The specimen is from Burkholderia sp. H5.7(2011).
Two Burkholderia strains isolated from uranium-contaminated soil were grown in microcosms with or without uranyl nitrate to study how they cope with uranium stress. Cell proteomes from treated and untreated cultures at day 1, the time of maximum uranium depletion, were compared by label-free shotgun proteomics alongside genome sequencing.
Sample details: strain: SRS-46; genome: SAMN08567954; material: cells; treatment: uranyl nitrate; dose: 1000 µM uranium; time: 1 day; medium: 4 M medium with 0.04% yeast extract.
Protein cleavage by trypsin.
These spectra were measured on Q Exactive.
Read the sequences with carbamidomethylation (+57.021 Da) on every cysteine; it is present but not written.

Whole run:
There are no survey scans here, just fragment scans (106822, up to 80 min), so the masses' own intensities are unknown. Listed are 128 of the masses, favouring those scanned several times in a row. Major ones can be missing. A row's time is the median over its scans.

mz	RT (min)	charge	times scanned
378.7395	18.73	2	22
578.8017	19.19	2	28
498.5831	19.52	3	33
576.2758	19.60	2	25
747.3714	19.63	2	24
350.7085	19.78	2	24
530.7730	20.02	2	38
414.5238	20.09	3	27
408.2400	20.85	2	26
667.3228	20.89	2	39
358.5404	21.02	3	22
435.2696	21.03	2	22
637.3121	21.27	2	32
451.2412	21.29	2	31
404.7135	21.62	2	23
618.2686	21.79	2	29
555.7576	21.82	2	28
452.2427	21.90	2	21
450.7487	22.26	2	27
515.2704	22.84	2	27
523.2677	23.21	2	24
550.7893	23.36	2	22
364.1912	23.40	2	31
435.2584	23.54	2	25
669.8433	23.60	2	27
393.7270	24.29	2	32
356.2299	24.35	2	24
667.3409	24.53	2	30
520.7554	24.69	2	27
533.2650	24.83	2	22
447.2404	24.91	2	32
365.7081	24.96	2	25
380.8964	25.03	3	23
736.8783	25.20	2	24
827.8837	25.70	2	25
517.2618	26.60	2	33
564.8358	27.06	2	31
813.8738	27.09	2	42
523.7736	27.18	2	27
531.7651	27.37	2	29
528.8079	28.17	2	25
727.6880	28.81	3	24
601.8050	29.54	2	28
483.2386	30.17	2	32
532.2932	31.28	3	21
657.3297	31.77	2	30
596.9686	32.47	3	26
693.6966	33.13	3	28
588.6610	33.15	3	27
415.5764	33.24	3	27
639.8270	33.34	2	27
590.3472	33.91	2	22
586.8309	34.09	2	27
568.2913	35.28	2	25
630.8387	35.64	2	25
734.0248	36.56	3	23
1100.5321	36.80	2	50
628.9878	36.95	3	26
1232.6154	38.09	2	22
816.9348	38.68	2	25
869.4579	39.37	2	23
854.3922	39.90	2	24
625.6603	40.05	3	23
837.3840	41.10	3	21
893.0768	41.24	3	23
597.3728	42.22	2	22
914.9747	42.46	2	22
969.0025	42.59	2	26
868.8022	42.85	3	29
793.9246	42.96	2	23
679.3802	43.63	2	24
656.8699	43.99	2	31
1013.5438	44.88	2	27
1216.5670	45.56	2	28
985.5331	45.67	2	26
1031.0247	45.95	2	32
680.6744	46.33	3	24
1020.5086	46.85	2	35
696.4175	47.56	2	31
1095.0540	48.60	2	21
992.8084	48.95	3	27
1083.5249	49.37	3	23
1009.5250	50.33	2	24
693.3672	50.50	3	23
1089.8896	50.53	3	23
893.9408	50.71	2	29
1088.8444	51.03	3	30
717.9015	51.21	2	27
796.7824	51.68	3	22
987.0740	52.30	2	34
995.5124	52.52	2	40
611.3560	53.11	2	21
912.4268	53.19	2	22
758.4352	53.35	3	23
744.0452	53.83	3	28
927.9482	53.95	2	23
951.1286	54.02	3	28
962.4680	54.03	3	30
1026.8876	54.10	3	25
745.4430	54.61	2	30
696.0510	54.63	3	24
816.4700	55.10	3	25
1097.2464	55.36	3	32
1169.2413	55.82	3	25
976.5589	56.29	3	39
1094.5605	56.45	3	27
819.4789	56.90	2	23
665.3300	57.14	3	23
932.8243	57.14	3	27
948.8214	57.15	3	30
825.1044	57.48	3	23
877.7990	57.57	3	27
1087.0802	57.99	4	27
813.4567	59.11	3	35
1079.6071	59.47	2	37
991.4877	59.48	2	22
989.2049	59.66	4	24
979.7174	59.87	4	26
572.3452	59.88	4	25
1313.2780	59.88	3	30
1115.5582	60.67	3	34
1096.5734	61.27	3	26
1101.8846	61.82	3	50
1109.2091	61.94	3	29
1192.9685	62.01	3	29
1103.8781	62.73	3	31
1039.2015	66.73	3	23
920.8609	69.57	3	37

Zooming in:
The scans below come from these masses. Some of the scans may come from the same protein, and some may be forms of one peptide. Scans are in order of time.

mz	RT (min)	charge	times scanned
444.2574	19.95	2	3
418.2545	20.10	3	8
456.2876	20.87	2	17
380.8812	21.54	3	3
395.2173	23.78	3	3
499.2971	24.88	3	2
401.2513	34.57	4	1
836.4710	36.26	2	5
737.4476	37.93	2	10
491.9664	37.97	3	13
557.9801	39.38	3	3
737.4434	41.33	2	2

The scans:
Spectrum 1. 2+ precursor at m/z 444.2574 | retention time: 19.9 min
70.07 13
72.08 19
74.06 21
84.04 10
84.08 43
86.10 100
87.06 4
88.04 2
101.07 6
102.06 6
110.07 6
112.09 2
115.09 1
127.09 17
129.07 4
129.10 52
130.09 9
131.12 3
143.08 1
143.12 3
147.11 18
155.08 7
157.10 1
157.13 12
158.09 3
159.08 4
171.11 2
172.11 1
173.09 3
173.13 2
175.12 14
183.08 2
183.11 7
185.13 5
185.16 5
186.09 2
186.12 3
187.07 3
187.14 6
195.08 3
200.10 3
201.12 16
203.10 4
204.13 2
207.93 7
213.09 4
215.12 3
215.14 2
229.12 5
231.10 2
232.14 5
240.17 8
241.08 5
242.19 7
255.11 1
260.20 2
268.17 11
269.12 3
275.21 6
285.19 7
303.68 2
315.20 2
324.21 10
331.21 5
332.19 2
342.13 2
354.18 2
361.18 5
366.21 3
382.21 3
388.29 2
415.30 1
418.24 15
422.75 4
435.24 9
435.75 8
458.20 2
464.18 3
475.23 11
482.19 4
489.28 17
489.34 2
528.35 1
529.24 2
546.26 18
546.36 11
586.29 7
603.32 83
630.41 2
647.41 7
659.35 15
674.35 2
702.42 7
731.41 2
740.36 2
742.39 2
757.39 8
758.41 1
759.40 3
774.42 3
Marked peaks: y(1) 175.12 | y(2) 232.14 | y(3) 331.21 | y(4) 418.24 | y(5) 489.28 | y(6) 603.32 | y(7) 774.42 | b(2) 285.19 | y(1)-NH3 158.09 | y(2)-NH3 215.12 | y(6)-NH3 586.29 | y(7)-NH3 757.39 | b(2)-NH3 268.17 | b(3)-NH3 382.21 | p-NH3^2+ 435.75 | imm. V 72.08 | imm. L/I 86.10 | imm. N 87.06 | imm. R-NH3 112.09
ID: LK[+43.0058]NASVGR
Match confidence: favoured, 80%
Other contenders: [+43.0058]-LKNASVGR, outside chance, 5%
Too few site-determining ions to place the modification firmly.
From: Small ribosomal subunit protein uS3 (rpsC, A0A106DIP4, Burkholderia ubonensis)

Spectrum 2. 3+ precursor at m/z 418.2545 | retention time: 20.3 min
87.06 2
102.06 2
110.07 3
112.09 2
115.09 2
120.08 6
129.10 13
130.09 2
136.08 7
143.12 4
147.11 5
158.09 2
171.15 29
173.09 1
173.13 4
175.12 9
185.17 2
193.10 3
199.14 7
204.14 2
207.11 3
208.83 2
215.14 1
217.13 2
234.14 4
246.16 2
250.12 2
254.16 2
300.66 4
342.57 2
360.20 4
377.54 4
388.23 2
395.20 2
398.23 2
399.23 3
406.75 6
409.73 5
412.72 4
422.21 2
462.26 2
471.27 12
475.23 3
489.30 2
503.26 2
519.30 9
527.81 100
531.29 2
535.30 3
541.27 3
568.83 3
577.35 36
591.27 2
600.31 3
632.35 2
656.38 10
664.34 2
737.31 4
Marked peaks: y(1) 175.12 | y(2) 246.16 | y(3) 360.20 | y(6) 656.38 | y(7)^2+ 406.75 | y(8)^2+ 471.27 | y(9)^2+ 527.81 | y(10)^2+ 577.35 | b(2) 199.14 | y(1)-NH3 158.09 | y(7)-NH3^2+ 398.23 | y(8)-H2O^2+ 462.26 | y(9)-NH3^2+ 519.30 | y(10)-NH3^2+ 568.83 | a(2) 171.15 | int IER 399.23 | imm. N 87.06 | imm. E 102.06 | imm. R-NH3 112.09
ID: VVIERPAKNAR
Match confidence: secure, 99%
From: Small ribosomal subunit protein uS3 (rpsC, A0A106DIP4, Burkholderia ubonensis)

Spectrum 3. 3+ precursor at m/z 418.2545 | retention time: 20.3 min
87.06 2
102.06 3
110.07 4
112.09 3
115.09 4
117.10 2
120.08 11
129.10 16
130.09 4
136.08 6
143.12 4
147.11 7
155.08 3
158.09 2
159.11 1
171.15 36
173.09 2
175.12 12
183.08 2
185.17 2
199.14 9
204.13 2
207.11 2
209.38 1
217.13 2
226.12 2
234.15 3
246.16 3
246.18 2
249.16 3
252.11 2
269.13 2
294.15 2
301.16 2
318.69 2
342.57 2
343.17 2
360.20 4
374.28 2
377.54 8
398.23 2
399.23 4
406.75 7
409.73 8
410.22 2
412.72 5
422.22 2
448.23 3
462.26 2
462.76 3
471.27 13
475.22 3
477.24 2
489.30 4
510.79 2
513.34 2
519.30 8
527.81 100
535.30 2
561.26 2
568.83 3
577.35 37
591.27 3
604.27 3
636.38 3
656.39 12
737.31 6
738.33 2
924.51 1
Same precursor as scan 2 and at about the same time. Recurring here: scan 2's y(1), y(2), y(3), y(6), y(7)^2+, y(8)^2+, y(9)^2+ and y(10)^2+.
Marked peaks: y(1) 175.12 | y(2) 246.16 | y(3) 360.20 | y(6) 656.39 | y(7)^2+ 406.75 | y(8)^2+ 471.27 | y(9)^2+ 527.81 | y(10)^2+ 577.35 | b(2) 199.14 | y(1)-NH3 158.09 | y(3)-NH3 343.17 | y(7)-NH3^2+ 398.23 | y(8)-NH3 924.51 | y(8)-NH3^2+ 462.76 | y(9)-NH3^2+ 519.30 | y(10)-NH3^2+ 568.83 | a(2) 171.15 | int IER 399.23 | imm. N 87.06 | imm. E 102.06 | imm. R-NH3 112.09
ID: VVIERPAKNAR
Match confidence: secure, 99%
From: Small ribosomal subunit protein uS3 (rpsC, A0A106DIP4, Burkholderia ubonensis)

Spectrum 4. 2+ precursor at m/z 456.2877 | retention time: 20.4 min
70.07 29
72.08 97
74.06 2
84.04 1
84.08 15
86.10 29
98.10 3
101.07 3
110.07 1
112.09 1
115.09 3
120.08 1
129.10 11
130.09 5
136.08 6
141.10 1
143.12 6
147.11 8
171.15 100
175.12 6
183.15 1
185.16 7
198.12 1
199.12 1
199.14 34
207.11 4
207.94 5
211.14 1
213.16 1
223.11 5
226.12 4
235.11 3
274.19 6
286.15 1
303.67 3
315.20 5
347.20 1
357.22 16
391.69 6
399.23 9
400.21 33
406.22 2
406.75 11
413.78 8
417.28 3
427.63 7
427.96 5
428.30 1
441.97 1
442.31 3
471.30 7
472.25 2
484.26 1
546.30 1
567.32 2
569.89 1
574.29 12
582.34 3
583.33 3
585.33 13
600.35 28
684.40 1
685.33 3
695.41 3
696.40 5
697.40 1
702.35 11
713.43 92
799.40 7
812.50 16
Compared with scan 2, the neutral mass is about 341.18 Da lighter. Recurring here: scan 2's b(2). Shifted by that mass, divided by the ion's charge: that scan's y(6) to 315.20 (y(3) here), y(9)^2+ to 357.22 (y(6)^2+ here), y(10)^2+ to 406.75 (y(7)^2+ here).
Marked peaks: y(1) 147.11 | y(3) 315.20 | y(4) 471.30 | y(5) 600.35 | y(6) 713.43 | y(6)^2+ 357.22 | y(7) 812.50 | y(7)^2+ 406.75 | b(2) 199.14 | y(1)-H2O 129.10 | y(1)-NH3 130.09 | y(5)-H2O 582.34 | y(6)-H2O 695.41 | y(6)-NH3 696.40 | a(2) 171.15 | int VI-CO 185.16 | int VI 213.16 | int ER 286.15 | int IER 399.23 | imm. P 70.07 | imm. V 72.08 | imm. E-H2O 84.04 | imm. K-NH3 84.08 | imm. L/I 86.10 | imm. R-NH3 112.09
ID: VVIERPAK
Match confidence: secure, 99%
From: Small ribosomal subunit protein uS3 (rpsC, A0A106DIP4, Burkholderia ubonensis)

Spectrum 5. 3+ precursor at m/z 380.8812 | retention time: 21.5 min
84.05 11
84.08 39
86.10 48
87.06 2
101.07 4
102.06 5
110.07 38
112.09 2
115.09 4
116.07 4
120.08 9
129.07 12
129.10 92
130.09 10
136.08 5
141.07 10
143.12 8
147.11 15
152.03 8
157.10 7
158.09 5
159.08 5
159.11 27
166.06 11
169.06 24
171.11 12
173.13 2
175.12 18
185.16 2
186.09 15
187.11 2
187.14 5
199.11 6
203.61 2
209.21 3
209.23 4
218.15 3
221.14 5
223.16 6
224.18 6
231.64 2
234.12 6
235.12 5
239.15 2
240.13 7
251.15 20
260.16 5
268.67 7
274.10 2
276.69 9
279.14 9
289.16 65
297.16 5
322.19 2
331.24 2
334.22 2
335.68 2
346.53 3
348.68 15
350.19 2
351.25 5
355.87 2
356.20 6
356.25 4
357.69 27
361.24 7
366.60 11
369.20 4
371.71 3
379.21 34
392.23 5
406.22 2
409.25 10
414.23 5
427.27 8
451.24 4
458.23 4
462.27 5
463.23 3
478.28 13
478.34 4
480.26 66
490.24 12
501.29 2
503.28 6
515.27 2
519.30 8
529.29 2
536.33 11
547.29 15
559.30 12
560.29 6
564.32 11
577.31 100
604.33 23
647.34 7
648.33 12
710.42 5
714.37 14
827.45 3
Marked peaks: y(1) 175.12 | y(2) 322.19 | y(3) 379.21 | y(4) 480.26 | y(5) 577.31 | y(5)^2+ 289.16 | y(6) 714.37 | y(6)^2+ 357.69 | y(7) 827.45 | y(7)^2+ 414.23 | y(8)^2+ 478.28 | b(2) 186.09 | b(4) 427.27 | b(5) 564.32 | y(4)-NH3 463.23 | y(5)-H2O 559.30 | y(6)-H2O^2+ 348.68 | b(2)-NH3 169.06 | b(3)-NH3 297.16 | b(4)-H2O 409.25 | b(5)-NH3 547.29 | a(2) 158.09 | a(5) 536.33 | int TG-H2O 141.07 | int TG 159.08 | int PT-CO 171.11 | int PT 199.11 | int IH-CO 223.16 | int HP 235.12 | int IH 251.15 | imm. Q-NH3 84.05 | imm. K-NH3 84.08 | imm. L/I 86.10 | imm. Q 101.07 | imm. H 110.07 | imm. R-NH3 112.09 | imm. F 120.08
ID: GQKIHPTGFR
Match confidence: secure, 99%
From: Small ribosomal subunit protein uS3 (rpsC, A0A106DIP4, Burkholderia ubonensis)

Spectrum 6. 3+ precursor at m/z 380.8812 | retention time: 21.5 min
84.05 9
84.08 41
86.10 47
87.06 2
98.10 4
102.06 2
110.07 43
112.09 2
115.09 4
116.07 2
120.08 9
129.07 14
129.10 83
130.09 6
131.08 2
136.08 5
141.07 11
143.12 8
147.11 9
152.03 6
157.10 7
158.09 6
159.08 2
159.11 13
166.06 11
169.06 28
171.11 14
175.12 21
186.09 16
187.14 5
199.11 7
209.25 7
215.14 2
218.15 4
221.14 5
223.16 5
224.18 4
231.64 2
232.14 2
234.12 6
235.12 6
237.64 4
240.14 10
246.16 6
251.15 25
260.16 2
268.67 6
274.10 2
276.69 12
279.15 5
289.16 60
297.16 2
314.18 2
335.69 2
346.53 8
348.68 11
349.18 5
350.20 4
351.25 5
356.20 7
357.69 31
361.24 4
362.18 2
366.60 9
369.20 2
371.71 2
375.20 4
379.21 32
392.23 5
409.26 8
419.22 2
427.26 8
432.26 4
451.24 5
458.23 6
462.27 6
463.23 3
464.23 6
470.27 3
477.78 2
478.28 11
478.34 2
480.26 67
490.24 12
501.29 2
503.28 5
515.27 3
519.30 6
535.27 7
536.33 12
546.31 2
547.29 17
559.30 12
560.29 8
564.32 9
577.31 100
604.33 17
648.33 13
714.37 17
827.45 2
Same precursor as scan 5 and at about the same time. Shared peaks include scan 5's y(3), y(4), y(5), y(5)^2+, y(6), y(6)^2+, y(7) and y(8)^2+.
Marked peaks: y(1) 175.12 | y(3) 379.21 | y(4) 480.26 | y(5) 577.31 | y(5)^2+ 289.16 | y(6) 714.37 | y(6)^2+ 357.69 | y(7) 827.45 | y(8)^2+ 478.28 | b(2) 186.09 | b(3) 314.18 | b(4) 427.26 | b(5) 564.32 | y(3)-NH3 362.18 | y(4)-NH3 463.23 | y(5)-H2O 559.30 | y(5)-NH3 560.29 | y(6)-H2O^2+ 348.68 | b(2)-NH3 169.06 | b(3)-NH3 297.16 | b(4)-H2O 409.26 | b(5)-H2O 546.31 | a(2) 158.09 | a(5) 536.33 | p-NH3^3+ 375.20 | int TG-CO 131.08 | int TG-H2O 141.07 | int TG 159.08 | int PT-CO 171.11 | int PT 199.11 | int IH-CO 223.16 | int HP 235.12 | int IH 251.15 | imm. Q-NH3 84.05 | imm. K-NH3 84.08 | imm. L/I 86.10 | imm. H 110.07 | imm. R-NH3 112.09 | imm. F 120.08
ID: GQKIHPTGFR
Match confidence: secure, 99%
From: Small ribosomal subunit protein uS3 (rpsC, A0A106DIP4, Burkholderia ubonensis)

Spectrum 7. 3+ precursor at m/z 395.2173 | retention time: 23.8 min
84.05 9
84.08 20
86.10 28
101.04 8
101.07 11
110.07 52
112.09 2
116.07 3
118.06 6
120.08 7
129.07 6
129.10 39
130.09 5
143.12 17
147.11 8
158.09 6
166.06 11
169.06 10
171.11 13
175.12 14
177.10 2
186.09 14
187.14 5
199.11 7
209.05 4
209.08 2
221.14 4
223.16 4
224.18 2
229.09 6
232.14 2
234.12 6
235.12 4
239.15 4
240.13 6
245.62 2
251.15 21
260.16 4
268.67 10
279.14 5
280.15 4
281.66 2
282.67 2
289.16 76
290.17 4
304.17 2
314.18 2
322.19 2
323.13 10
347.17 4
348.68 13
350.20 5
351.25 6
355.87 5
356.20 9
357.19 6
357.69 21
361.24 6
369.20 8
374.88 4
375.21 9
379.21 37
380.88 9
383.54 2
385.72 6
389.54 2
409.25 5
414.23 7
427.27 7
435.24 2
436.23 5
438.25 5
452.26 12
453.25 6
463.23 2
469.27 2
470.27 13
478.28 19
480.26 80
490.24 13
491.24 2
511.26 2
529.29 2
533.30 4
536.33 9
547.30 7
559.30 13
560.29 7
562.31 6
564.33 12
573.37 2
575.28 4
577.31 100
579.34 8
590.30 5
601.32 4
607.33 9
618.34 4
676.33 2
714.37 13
Against scan 5, this peptide measures about 43.01 Da heavier. The peaks in common include scan 5's y(3), y(4), y(5), y(5)^2+, y(6), y(6)^2+, y(7)^2+ and y(8)^2+. Shifted by that mass: that scan's b(2) to 229.09, b(4) to 470.27, b(5) to 607.33.
Marked peaks: y(1) 175.12 | y(2) 322.19 | y(3) 379.21 | y(4) 480.26 | y(5) 577.31 | y(5)^2+ 289.16 | y(6) 714.37 | y(6)^2+ 357.69 | y(7)^2+ 414.23 | y(8)^2+ 478.28 | b(1) 101.04 | b(2) 229.09 | b(3) 357.19 | b(4) 470.27 | b(5) 607.33 | b(5)^2+ 304.17 | y(1)-NH3 158.09 | y(4)-NH3 463.23 | y(5)-H2O 559.30 | y(5)-NH3 560.29 | y(5)-H2O^2+ 280.15 | y(6)-H2O^2+ 348.68 | y(8)-H2O^2+ 469.27 | y(9)-H2O^2+ 533.30 | b(4)-H2O 452.26 | b(4)-NH3 453.25 | b(5)-NH3 590.30 | a(5) 579.34 | p-NH3^3+ 389.54 | int PT-CO 171.11 | int PT 199.11 | int IH-CO 223.16 | int HP 235.12 | int IH 251.15 | imm. Q-NH3 84.05 | imm. K-NH3 84.08 | imm. L/I 86.10 | imm. Q 101.07 | imm. H 110.07 | imm. R-NH3 112.09 | imm. F 120.08
ID: [+43.0058]-GQKIHPTGFR
Match confidence: probable, 90%
From: Small ribosomal subunit protein uS3 (rpsC, A0A106DIP4, Burkholderia ubonensis)

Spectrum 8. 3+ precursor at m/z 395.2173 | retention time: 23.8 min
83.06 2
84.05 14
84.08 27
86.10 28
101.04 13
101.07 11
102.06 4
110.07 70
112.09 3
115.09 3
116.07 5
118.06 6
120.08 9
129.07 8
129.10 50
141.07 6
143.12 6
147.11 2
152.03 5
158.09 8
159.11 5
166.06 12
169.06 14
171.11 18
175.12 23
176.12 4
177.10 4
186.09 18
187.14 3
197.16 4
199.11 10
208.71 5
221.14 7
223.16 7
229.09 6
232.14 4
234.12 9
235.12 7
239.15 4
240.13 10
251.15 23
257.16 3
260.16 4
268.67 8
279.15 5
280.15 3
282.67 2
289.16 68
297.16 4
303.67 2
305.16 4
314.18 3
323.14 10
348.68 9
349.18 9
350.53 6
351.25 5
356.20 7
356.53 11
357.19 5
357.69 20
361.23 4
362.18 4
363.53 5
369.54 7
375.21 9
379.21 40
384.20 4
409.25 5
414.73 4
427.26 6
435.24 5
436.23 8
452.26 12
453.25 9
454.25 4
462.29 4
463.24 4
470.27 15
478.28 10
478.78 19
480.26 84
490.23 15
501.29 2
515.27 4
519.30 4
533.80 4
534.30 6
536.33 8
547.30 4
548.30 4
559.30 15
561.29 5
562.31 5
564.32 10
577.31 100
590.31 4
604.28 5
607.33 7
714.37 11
The same precursor as scan 7 and at about the same time. Shared peaks include that scan's y(1), y(3), y(4), y(5), y(5)^2+, y(6), y(6)^2+ and y(8)^2+.
Marked peaks: y(1) 175.12 | y(3) 379.21 | y(4) 480.26 | y(5) 577.31 | y(5)^2+ 289.16 | y(6) 714.37 | y(6)^2+ 357.69 | y(8)^2+ 478.28 | b(1) 101.04 | b(2) 229.09 | b(3) 357.19 | b(4) 470.27 | b(5) 607.33 | y(1)-NH3 158.09 | y(2)-NH3 305.16 | y(3)-NH3 362.18 | y(4)-NH3 463.24 | y(5)-H2O 559.30 | y(5)-H2O^2+ 280.15 | y(6)-H2O^2+ 348.68 | b(4)-H2O 452.26 | b(5)-NH3 590.31 | int PT-CO 171.11 | int PT 199.11 | int IH-CO 223.16 | int HP 235.12 | int IH 251.15 | int QK 257.16 | imm. Q-NH3 84.05 | imm. K-NH3 84.08 | imm. L/I 86.10 | imm. Q 101.07 | imm. H 110.07 | imm. R-NH3 112.09 | imm. F 120.08
ID: [+43.0058]-GQKIHPTGFR
Match confidence: favoured, 80%
From: Small ribosomal subunit protein uS3 (rpsC, A0A106DIP4, Burkholderia ubonensis), if the peptide is right

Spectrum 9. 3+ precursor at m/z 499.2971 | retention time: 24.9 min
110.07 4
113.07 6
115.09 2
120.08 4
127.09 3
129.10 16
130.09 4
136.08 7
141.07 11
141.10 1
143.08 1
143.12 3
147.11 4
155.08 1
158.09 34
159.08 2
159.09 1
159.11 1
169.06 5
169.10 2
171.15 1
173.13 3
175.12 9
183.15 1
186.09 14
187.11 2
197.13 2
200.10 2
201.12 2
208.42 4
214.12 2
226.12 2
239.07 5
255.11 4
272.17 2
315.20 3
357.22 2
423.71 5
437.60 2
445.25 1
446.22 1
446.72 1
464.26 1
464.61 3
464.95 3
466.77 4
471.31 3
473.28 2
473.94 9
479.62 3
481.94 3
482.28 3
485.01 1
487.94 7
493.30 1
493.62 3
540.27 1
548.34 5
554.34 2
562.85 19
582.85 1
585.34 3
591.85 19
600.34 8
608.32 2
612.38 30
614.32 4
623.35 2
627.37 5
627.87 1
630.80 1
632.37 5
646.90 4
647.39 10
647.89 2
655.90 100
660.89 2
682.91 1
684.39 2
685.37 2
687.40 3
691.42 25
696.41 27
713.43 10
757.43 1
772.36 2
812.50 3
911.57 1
Against scan 4, the neutral mass is about 584.31 Da heavier. Shared peaks include scan 4's y(1), y(3), y(4), y(5), y(6), y(6)^2+ and y(7).
Marked peaks: y(1) 147.11 | y(3) 315.20 | y(4) 471.31 | y(5) 600.34 | y(6) 713.43 | y(6)^2+ 357.22 | y(7) 812.50 | y(8) 911.57 | y(10)^2+ 562.85 | y(11)^2+ 612.38 | y(12)^2+ 655.90 | y(12)^3+ 437.60 | y(13)^2+ 691.42 | b(2) 186.09 | b(7) 684.39 | y(1)-H2O 129.10 | y(1)-NH3 130.09 | y(2)-NH3 201.12 | y(6)-NH3 696.41 | y(10)-NH3^2+ 554.34 | y(12)-H2O^2+ 646.90 | y(12)-NH3^2+ 647.39 | y(13)-NH3^2+ 682.91 | b(2)-NH3 169.06 | b(3)-H2O 255.11 | a(2) 158.09 | p-H2O^3+ 493.30 | p-NH3^3+ 493.62 | int AS-H2O 141.07 | int PA-CO 141.10 | int AS 159.08 | int SV-CO 159.11 | int PA 169.10 | int SV 187.11
ID: NASVGRVVIERPAK
Match confidence: secure, 99%
From: Small ribosomal subunit protein uS3 (rpsC, A0A106DIP4, Burkholderia ubonensis)

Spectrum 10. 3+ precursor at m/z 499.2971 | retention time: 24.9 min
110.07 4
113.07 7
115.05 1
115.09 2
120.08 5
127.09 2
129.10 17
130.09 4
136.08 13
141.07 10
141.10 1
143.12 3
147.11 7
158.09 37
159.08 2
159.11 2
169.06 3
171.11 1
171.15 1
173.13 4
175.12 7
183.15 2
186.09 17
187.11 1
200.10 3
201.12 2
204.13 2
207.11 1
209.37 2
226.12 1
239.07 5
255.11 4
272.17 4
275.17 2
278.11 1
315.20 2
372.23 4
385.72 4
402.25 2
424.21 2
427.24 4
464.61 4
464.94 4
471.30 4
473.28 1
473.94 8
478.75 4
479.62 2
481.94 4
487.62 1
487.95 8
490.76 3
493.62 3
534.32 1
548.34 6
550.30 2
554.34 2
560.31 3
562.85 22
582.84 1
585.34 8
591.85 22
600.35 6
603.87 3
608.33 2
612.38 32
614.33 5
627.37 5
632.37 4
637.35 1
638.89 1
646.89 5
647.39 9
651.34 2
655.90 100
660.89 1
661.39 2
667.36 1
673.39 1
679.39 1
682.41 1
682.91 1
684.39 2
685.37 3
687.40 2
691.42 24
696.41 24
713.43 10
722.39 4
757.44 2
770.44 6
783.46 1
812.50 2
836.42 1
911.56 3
The same precursor as scan 9 and at about the same time. Shared peaks include scan 9's y(5), y(6), y(7), y(8), y(10)^2+, y(11)^2+, y(12)^2+ and y(13)^2+.
Marked peaks: y(1) 147.11 | y(3) 315.20 | y(4) 471.30 | y(5) 600.35 | y(6) 713.43 | y(7) 812.50 | y(8) 911.56 | y(10)^2+ 562.85 | y(11)^2+ 612.38 | y(12)^2+ 655.90 | y(13)^2+ 691.42 | b(2) 186.09 | b(8) 783.46 | y(1)-H2O 129.10 | y(1)-NH3 130.09 | y(2)-NH3 201.12 | y(6)-NH3 696.41 | y(10)-NH3^2+ 554.34 | y(11)-NH3^2+ 603.87 | y(12)-H2O^2+ 646.89 | y(12)-NH3^2+ 647.39 | y(13)-H2O^2+ 682.41 | y(13)-NH3^2+ 682.91 | b(2)-NH3 169.06 | b(3)-H2O 255.11 | a(2) 158.09 | p-NH3^3+ 493.62 | int AS-H2O 141.07 | int AS 159.08 | int SV-CO 159.11 | int SV 187.11
ID: NASVGRVVIERPAK
Match confidence: secure, 99%
From: Small ribosomal subunit protein uS3 (rpsC, A0A106DIP4, Burkholderia ubonensis)

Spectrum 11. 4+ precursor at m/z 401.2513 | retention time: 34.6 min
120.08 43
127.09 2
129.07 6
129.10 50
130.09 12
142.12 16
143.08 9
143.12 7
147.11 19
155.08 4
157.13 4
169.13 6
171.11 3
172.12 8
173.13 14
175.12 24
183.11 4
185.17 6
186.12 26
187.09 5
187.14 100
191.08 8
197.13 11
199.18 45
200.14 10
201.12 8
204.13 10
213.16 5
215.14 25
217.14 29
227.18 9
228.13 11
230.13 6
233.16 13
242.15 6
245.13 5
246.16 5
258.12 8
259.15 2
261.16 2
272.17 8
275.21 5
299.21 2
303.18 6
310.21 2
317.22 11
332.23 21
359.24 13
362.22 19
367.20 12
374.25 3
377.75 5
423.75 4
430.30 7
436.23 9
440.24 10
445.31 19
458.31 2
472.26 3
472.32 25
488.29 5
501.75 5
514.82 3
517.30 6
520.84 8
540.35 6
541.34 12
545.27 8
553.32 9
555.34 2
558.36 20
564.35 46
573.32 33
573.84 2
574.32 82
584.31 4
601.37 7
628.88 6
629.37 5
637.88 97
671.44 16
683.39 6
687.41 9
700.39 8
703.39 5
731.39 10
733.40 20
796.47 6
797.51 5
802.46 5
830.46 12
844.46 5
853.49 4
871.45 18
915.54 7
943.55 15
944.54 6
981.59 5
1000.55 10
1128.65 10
Marked peaks: y(1) 147.11 | y(2) 275.21 | y(3) 332.23 | y(4) 445.31 | y(10)^2+ 520.84 | y(11)^2+ 564.35 | y(12)^2+ 637.88 | b(2) 215.14 | y(1)-H2O 129.10 | y(1)-NH3 130.09 | y(11)-H2O^2+ 555.34 | y(12)-H2O^2+ 628.88 | y(12)-NH3^2+ 629.37 | b(2)-H2O 197.13 | b(3)-H2O 310.21 | a(2) 187.14 | int IGK 299.21 | imm. F 120.08
ID: ITIFSSRPGVVIGKK
Match confidence: secure, 99%
From: Small ribosomal subunit protein uS3 (rpsC, A0A106DIP4, Burkholderia ubonensis)

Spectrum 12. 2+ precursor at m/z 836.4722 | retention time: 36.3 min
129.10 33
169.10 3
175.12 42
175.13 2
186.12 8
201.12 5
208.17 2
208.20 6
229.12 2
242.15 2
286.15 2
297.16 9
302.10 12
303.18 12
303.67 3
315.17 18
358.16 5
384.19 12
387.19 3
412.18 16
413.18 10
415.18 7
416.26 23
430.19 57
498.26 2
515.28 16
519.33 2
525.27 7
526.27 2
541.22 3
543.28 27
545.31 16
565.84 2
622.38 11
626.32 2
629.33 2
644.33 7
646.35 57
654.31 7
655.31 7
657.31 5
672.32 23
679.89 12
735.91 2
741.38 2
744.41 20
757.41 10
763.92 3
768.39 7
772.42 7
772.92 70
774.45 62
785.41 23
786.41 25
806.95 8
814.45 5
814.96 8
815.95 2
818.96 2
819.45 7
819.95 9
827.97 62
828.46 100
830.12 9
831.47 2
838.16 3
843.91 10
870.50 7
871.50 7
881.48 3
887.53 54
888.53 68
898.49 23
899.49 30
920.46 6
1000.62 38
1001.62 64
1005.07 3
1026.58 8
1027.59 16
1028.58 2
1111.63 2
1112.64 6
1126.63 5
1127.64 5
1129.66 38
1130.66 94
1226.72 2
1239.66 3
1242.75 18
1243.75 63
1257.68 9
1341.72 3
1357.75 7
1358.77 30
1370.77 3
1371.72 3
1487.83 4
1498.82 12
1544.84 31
Marked peaks: y(1) 175.12 | y(2) 303.18 | y(3) 416.26 | y(4) 545.31 | y(5) 646.35 | y(6) 774.45 | y(7) 887.53 | y(8) 1000.62 | y(9) 1129.66 | y(10) 1242.75 | y(13)^2+ 772.42 | b(2) 186.12 | b(3) 315.17 | b(4) 430.19 | b(5) 543.28 | b(6) 672.32 | b(7) 785.41 | b(8) 898.49 | b(10) 1127.64 | y(2)-NH3 286.15 | y(5)-NH3 629.33 | y(9)-NH3 1112.64 | b(2)-NH3 169.10 | b(3)-H2O 297.16 | b(4)-H2O 412.18 | b(5)-H2O 525.27 | b(6)-H2O 654.31 | b(11)-NH3 1239.66 | a(5) 515.28 | a(6) 644.33 | a(7) 757.41 | a(8) 870.50 | int DI-CO 201.12 | int DI 229.12 | int LQ 242.15 | int GED 302.10 | int EDI 358.16 | int GEDI 415.18 | a(8) M+1 871.50
ID: KGEDIELLKTELQR
Match confidence: secure, 99%
From: Small ribosomal subunit protein uS3 (rpsC, A0A106DIP4, Burkholderia ubonensis)

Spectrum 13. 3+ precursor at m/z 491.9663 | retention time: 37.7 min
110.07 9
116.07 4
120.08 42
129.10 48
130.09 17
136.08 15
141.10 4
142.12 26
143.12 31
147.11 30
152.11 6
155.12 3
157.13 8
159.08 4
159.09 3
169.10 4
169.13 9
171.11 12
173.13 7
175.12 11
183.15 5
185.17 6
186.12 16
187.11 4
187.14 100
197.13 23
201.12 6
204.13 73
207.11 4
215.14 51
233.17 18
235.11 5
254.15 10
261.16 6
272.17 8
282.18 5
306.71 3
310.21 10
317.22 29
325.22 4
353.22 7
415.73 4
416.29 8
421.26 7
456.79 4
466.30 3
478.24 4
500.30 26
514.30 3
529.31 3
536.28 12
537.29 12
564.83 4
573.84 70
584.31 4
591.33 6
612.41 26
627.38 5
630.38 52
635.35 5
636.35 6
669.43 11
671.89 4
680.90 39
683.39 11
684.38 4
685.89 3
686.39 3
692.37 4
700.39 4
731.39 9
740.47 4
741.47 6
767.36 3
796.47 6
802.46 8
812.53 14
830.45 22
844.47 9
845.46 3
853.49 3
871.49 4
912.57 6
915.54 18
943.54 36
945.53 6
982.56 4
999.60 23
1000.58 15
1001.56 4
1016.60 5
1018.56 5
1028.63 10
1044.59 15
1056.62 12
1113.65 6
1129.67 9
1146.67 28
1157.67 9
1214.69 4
Against scan 11, the neutral mass is about 128.10 Da lighter. Shared peaks include that scan's b(2) and y(1). Shifted by that mass, divided by the ion's charge: that scan's y(3) to 204.13 (y(2) here), y(4) to 317.22 (y(3) here), y(10)^2+ to 456.79 (y(9)^2+ here), y(11)^2+ to 500.30 (y(10)^2+ here), y(12)^2+ to 573.84 (y(11)^2+ here).
Marked peaks: y(1) 147.11 | y(2) 204.13 | y(3) 317.22 | y(4) 416.29 | y(7) 669.43 | y(9) 912.57 | y(9)^2+ 456.79 | y(10) 999.60 | y(10)^2+ 500.30 | y(11) 1146.67 | y(11)^2+ 573.84 | y(12)^2+ 630.38 | y(13)^2+ 680.90 | b(2) 215.14 | b(11) 1157.67 | y(1)-H2O 129.10 | y(1)-NH3 130.09 | y(2)-H2O 186.12 | y(2)-NH3 187.11 | y(10)-NH3 982.56 | y(11)-H2O^2+ 564.83 | y(13)-H2O^2+ 671.89 | b(2)-H2O 197.13 | b(3)-H2O 310.21 | a(2) 187.14 | a(11) 1129.67 | int IG-CO 143.12 | int IG 171.11 | int FS-CO 207.11 | int IF-CO 233.17 | int FS 235.11 | int PGV 254.15 | int IF 261.16 | int PGVV 353.22 | int PGVVI 466.30 | int FSSR 478.24 | imm. F 120.08
ID: ITIFSSRPGVVIGK
Match confidence: probable, 95%
From: Small ribosomal subunit protein uS3 (rpsC, A0A106DIP4, Burkholderia ubonensis)

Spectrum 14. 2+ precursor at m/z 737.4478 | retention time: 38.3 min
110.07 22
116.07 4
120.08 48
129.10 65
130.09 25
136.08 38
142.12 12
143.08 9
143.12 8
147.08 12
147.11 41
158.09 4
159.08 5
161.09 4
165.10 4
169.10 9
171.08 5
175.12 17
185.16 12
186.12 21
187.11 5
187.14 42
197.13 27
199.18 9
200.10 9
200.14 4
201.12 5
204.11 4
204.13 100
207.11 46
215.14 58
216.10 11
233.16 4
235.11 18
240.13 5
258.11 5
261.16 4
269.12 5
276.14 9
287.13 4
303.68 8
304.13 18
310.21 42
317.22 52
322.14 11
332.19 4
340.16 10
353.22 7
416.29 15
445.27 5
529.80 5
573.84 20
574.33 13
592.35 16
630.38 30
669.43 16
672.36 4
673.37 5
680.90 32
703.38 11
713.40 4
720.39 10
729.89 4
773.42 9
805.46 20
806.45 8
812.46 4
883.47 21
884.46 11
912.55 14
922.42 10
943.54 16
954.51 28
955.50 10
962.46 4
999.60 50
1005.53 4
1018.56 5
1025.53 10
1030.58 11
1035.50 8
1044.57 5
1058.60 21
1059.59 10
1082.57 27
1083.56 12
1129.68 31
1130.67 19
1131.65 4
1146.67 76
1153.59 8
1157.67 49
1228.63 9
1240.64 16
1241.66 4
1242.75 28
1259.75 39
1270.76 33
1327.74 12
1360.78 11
Same neutral mass as scan 13, in a different charge state. Shared peaks include scan 13's y(3), y(4), y(7), y(10), y(11), y(11)^2+, y(12)^2+ and y(13)^2+.
Marked peaks: y(1) 147.11 | y(2) 204.13 | y(3) 317.22 | y(4) 416.29 | y(7) 669.43 | y(10) 999.60 | y(11) 1146.67 | y(11)^2+ 573.84 | y(12) 1259.75 | y(12)^2+ 630.38 | y(13)^2+ 680.90 | b(2) 215.14 | b(7) 805.46 | b(10) 1058.60 | b(10)^2+ 529.80 | b(11) 1157.67 | b(12) 1270.76 | y(1)-H2O 129.10 | y(1)-NH3 130.09 | y(2)-H2O 186.12 | y(2)-NH3 187.11 | b(2)-H2O 197.13 | b(3)-H2O 310.21 | a(2) 187.14 | a(11) 1129.68 | int IF-CO 233.16 | int IF 261.16 | int PGVV 353.22 | imm. F 120.08
ID: ITIFSSRPGVVIGK
Match confidence: secure, 99%
From: Small ribosomal subunit protein uS3 (rpsC, A0A106DIP4, Burkholderia ubonensis)
Another precursor seems to contribute: AYSAGAAYQFQGLK/2 at m/z 737.87, with b(2) 235.11 | b(3) 322.14 | y(4) 445.27 | y(5) 592.35 | y(7) 883.47 | y(8) 954.51 | y(10) 1082.57 | y(12) 1240.64

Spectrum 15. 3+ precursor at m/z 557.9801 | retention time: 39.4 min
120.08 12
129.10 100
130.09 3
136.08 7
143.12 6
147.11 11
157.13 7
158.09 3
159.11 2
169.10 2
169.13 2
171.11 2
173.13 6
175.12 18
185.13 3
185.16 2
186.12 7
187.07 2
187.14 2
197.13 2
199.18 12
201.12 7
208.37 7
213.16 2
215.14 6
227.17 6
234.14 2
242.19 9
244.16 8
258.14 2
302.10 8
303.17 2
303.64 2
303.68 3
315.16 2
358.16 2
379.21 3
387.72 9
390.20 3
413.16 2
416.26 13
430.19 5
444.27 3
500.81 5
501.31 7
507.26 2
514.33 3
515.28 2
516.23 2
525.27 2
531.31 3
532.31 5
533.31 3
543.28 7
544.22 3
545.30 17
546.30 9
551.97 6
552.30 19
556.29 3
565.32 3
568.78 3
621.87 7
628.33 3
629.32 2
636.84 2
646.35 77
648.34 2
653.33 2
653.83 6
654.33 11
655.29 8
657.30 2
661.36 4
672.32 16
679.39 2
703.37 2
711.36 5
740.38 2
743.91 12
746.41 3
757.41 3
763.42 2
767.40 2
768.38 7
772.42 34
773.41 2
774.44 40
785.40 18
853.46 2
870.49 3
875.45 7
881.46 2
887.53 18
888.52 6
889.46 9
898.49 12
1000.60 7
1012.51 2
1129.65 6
Same neutral mass as scan 12, in a different charge state, but 3 min later. Shared peaks include that scan's y(3), y(4), y(5), y(6), y(7), y(8), y(9) and y(13)^2+.
Marked peaks: y(1) 175.12 | y(2) 303.17 | y(3) 416.26 | y(4) 545.30 | y(5) 646.35 | y(6) 774.44 | y(6)^2+ 387.72 | y(7) 887.53 | y(7)^2+ 444.27 | y(8) 1000.60 | y(8)^2+ 500.81 | y(9) 1129.65 | y(9)^2+ 565.32 | y(10)^2+ 621.87 | y(11)^2+ 679.39 | y(12)^2+ 743.91 | y(13)^2+ 772.42 | b(2) 186.12 | b(3) 315.16 | b(4) 430.19 | b(5) 543.28 | b(6) 672.32 | b(7) 785.40 | b(8) 898.49 | y(1)-NH3 158.09 | y(5)-NH3 629.32 | y(6)-NH3 757.41 | y(6)-NH3^2+ 379.21 | y(13)-H2O^2+ 763.42 | b(2)-NH3 169.10 | b(4)-NH3 413.16 | b(5)-H2O 525.27 | b(6)-NH3 655.29 | b(7)-H2O 767.40 | b(7)-NH3 768.38 | b(8)-NH3 881.46 | a(5) 515.28 | a(8) 870.49 | p-H2O^3+ 551.97 | p-NH3^3+ 552.30 | int GE 187.07 | int LL-CO 199.18 | int LL 227.17 | int LK 242.19 | int GED 302.10 | int EDI 358.16 | y(8)^2+ M+1 501.31
ID: KGEDIELLKTELQR
Match confidence: secure, 99%
From: Small ribosomal subunit protein uS3 (rpsC, A0A106DIP4, Burkholderia ubonensis)

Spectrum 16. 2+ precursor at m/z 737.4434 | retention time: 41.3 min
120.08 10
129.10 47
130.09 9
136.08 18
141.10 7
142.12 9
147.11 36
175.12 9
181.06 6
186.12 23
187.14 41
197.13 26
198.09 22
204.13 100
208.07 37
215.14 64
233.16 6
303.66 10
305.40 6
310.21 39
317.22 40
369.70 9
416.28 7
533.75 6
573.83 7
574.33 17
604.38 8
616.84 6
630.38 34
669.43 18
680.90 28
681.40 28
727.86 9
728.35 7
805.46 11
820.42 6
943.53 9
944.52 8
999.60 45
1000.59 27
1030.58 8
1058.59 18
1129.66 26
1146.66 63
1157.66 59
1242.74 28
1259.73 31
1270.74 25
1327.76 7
The same neutral mass as scan 13, in a different charge state, but 4 min later. The peaks in common include scan 13's y(3), y(4), y(7), y(10), y(11), y(11)^2+, y(12)^2+ and y(13)^2+.
Marked peaks: y(1) 147.11 | y(2) 204.13 | y(3) 317.22 | y(4) 416.28 | y(7) 669.43 | y(10) 999.60 | y(11) 1146.66 | y(11)^2+ 573.83 | y(12) 1259.73 | y(12)^2+ 630.38 | y(13)^2+ 680.90 | b(2) 215.14 | b(7) 805.46 | b(10) 1058.59 | b(11) 1157.66 | b(12) 1270.74 | b(13) 1327.76 | y(1)-H2O 129.10 | y(1)-NH3 130.09 | y(2)-H2O 186.12 | b(2)-H2O 197.13 | b(3)-H2O 310.21 | a(2) 187.14 | a(11) 1129.66 | a(12) 1242.74 | imm. F 120.08 | y(13)^2+ M+1 681.40
ID: ITIFSSRPGVVIGK
Match confidence: secure, 99%
From: Small ribosomal subunit protein uS3 (rpsC, A0A106DIP4, Burkholderia ubonensis)

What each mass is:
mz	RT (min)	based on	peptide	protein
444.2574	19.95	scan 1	LK[+43.0058]NASVGR (site uncertain)	rpsC
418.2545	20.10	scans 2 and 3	VVIERPAKNAR	rpsC
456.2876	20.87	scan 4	VVIERPAK	rpsC
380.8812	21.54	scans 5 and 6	GQKIHPTGFR	rpsC
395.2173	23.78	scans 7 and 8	[+43.0058]-GQKIHPTGFR	rpsC
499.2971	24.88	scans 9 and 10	NASVGRVVIERPAK	rpsC
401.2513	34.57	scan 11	ITIFSSRPGVVIGKK	rpsC
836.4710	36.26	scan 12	KGEDIELLKTELQR	rpsC
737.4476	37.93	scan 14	ITIFSSRPGVVIGK	rpsC
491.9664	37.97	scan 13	ITIFSSRPGVVIGK	rpsC
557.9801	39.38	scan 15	KGEDIELLKTELQR	rpsC
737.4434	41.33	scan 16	ITIFSSRPGVVIGK	rpsC

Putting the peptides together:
- Scans 1, 2, 3, 4, 5, 6, 7, 9, 10, 11, 12, 13, 14, 15 and 16: 8 peptides of Small ribosomal subunit protein uS3 (rpsC, A0A106DIP4, Burkholderia ubonensis). These scans cover residues 2-11 and 47-93 of its 266 residues. Scan 8 may belong here too.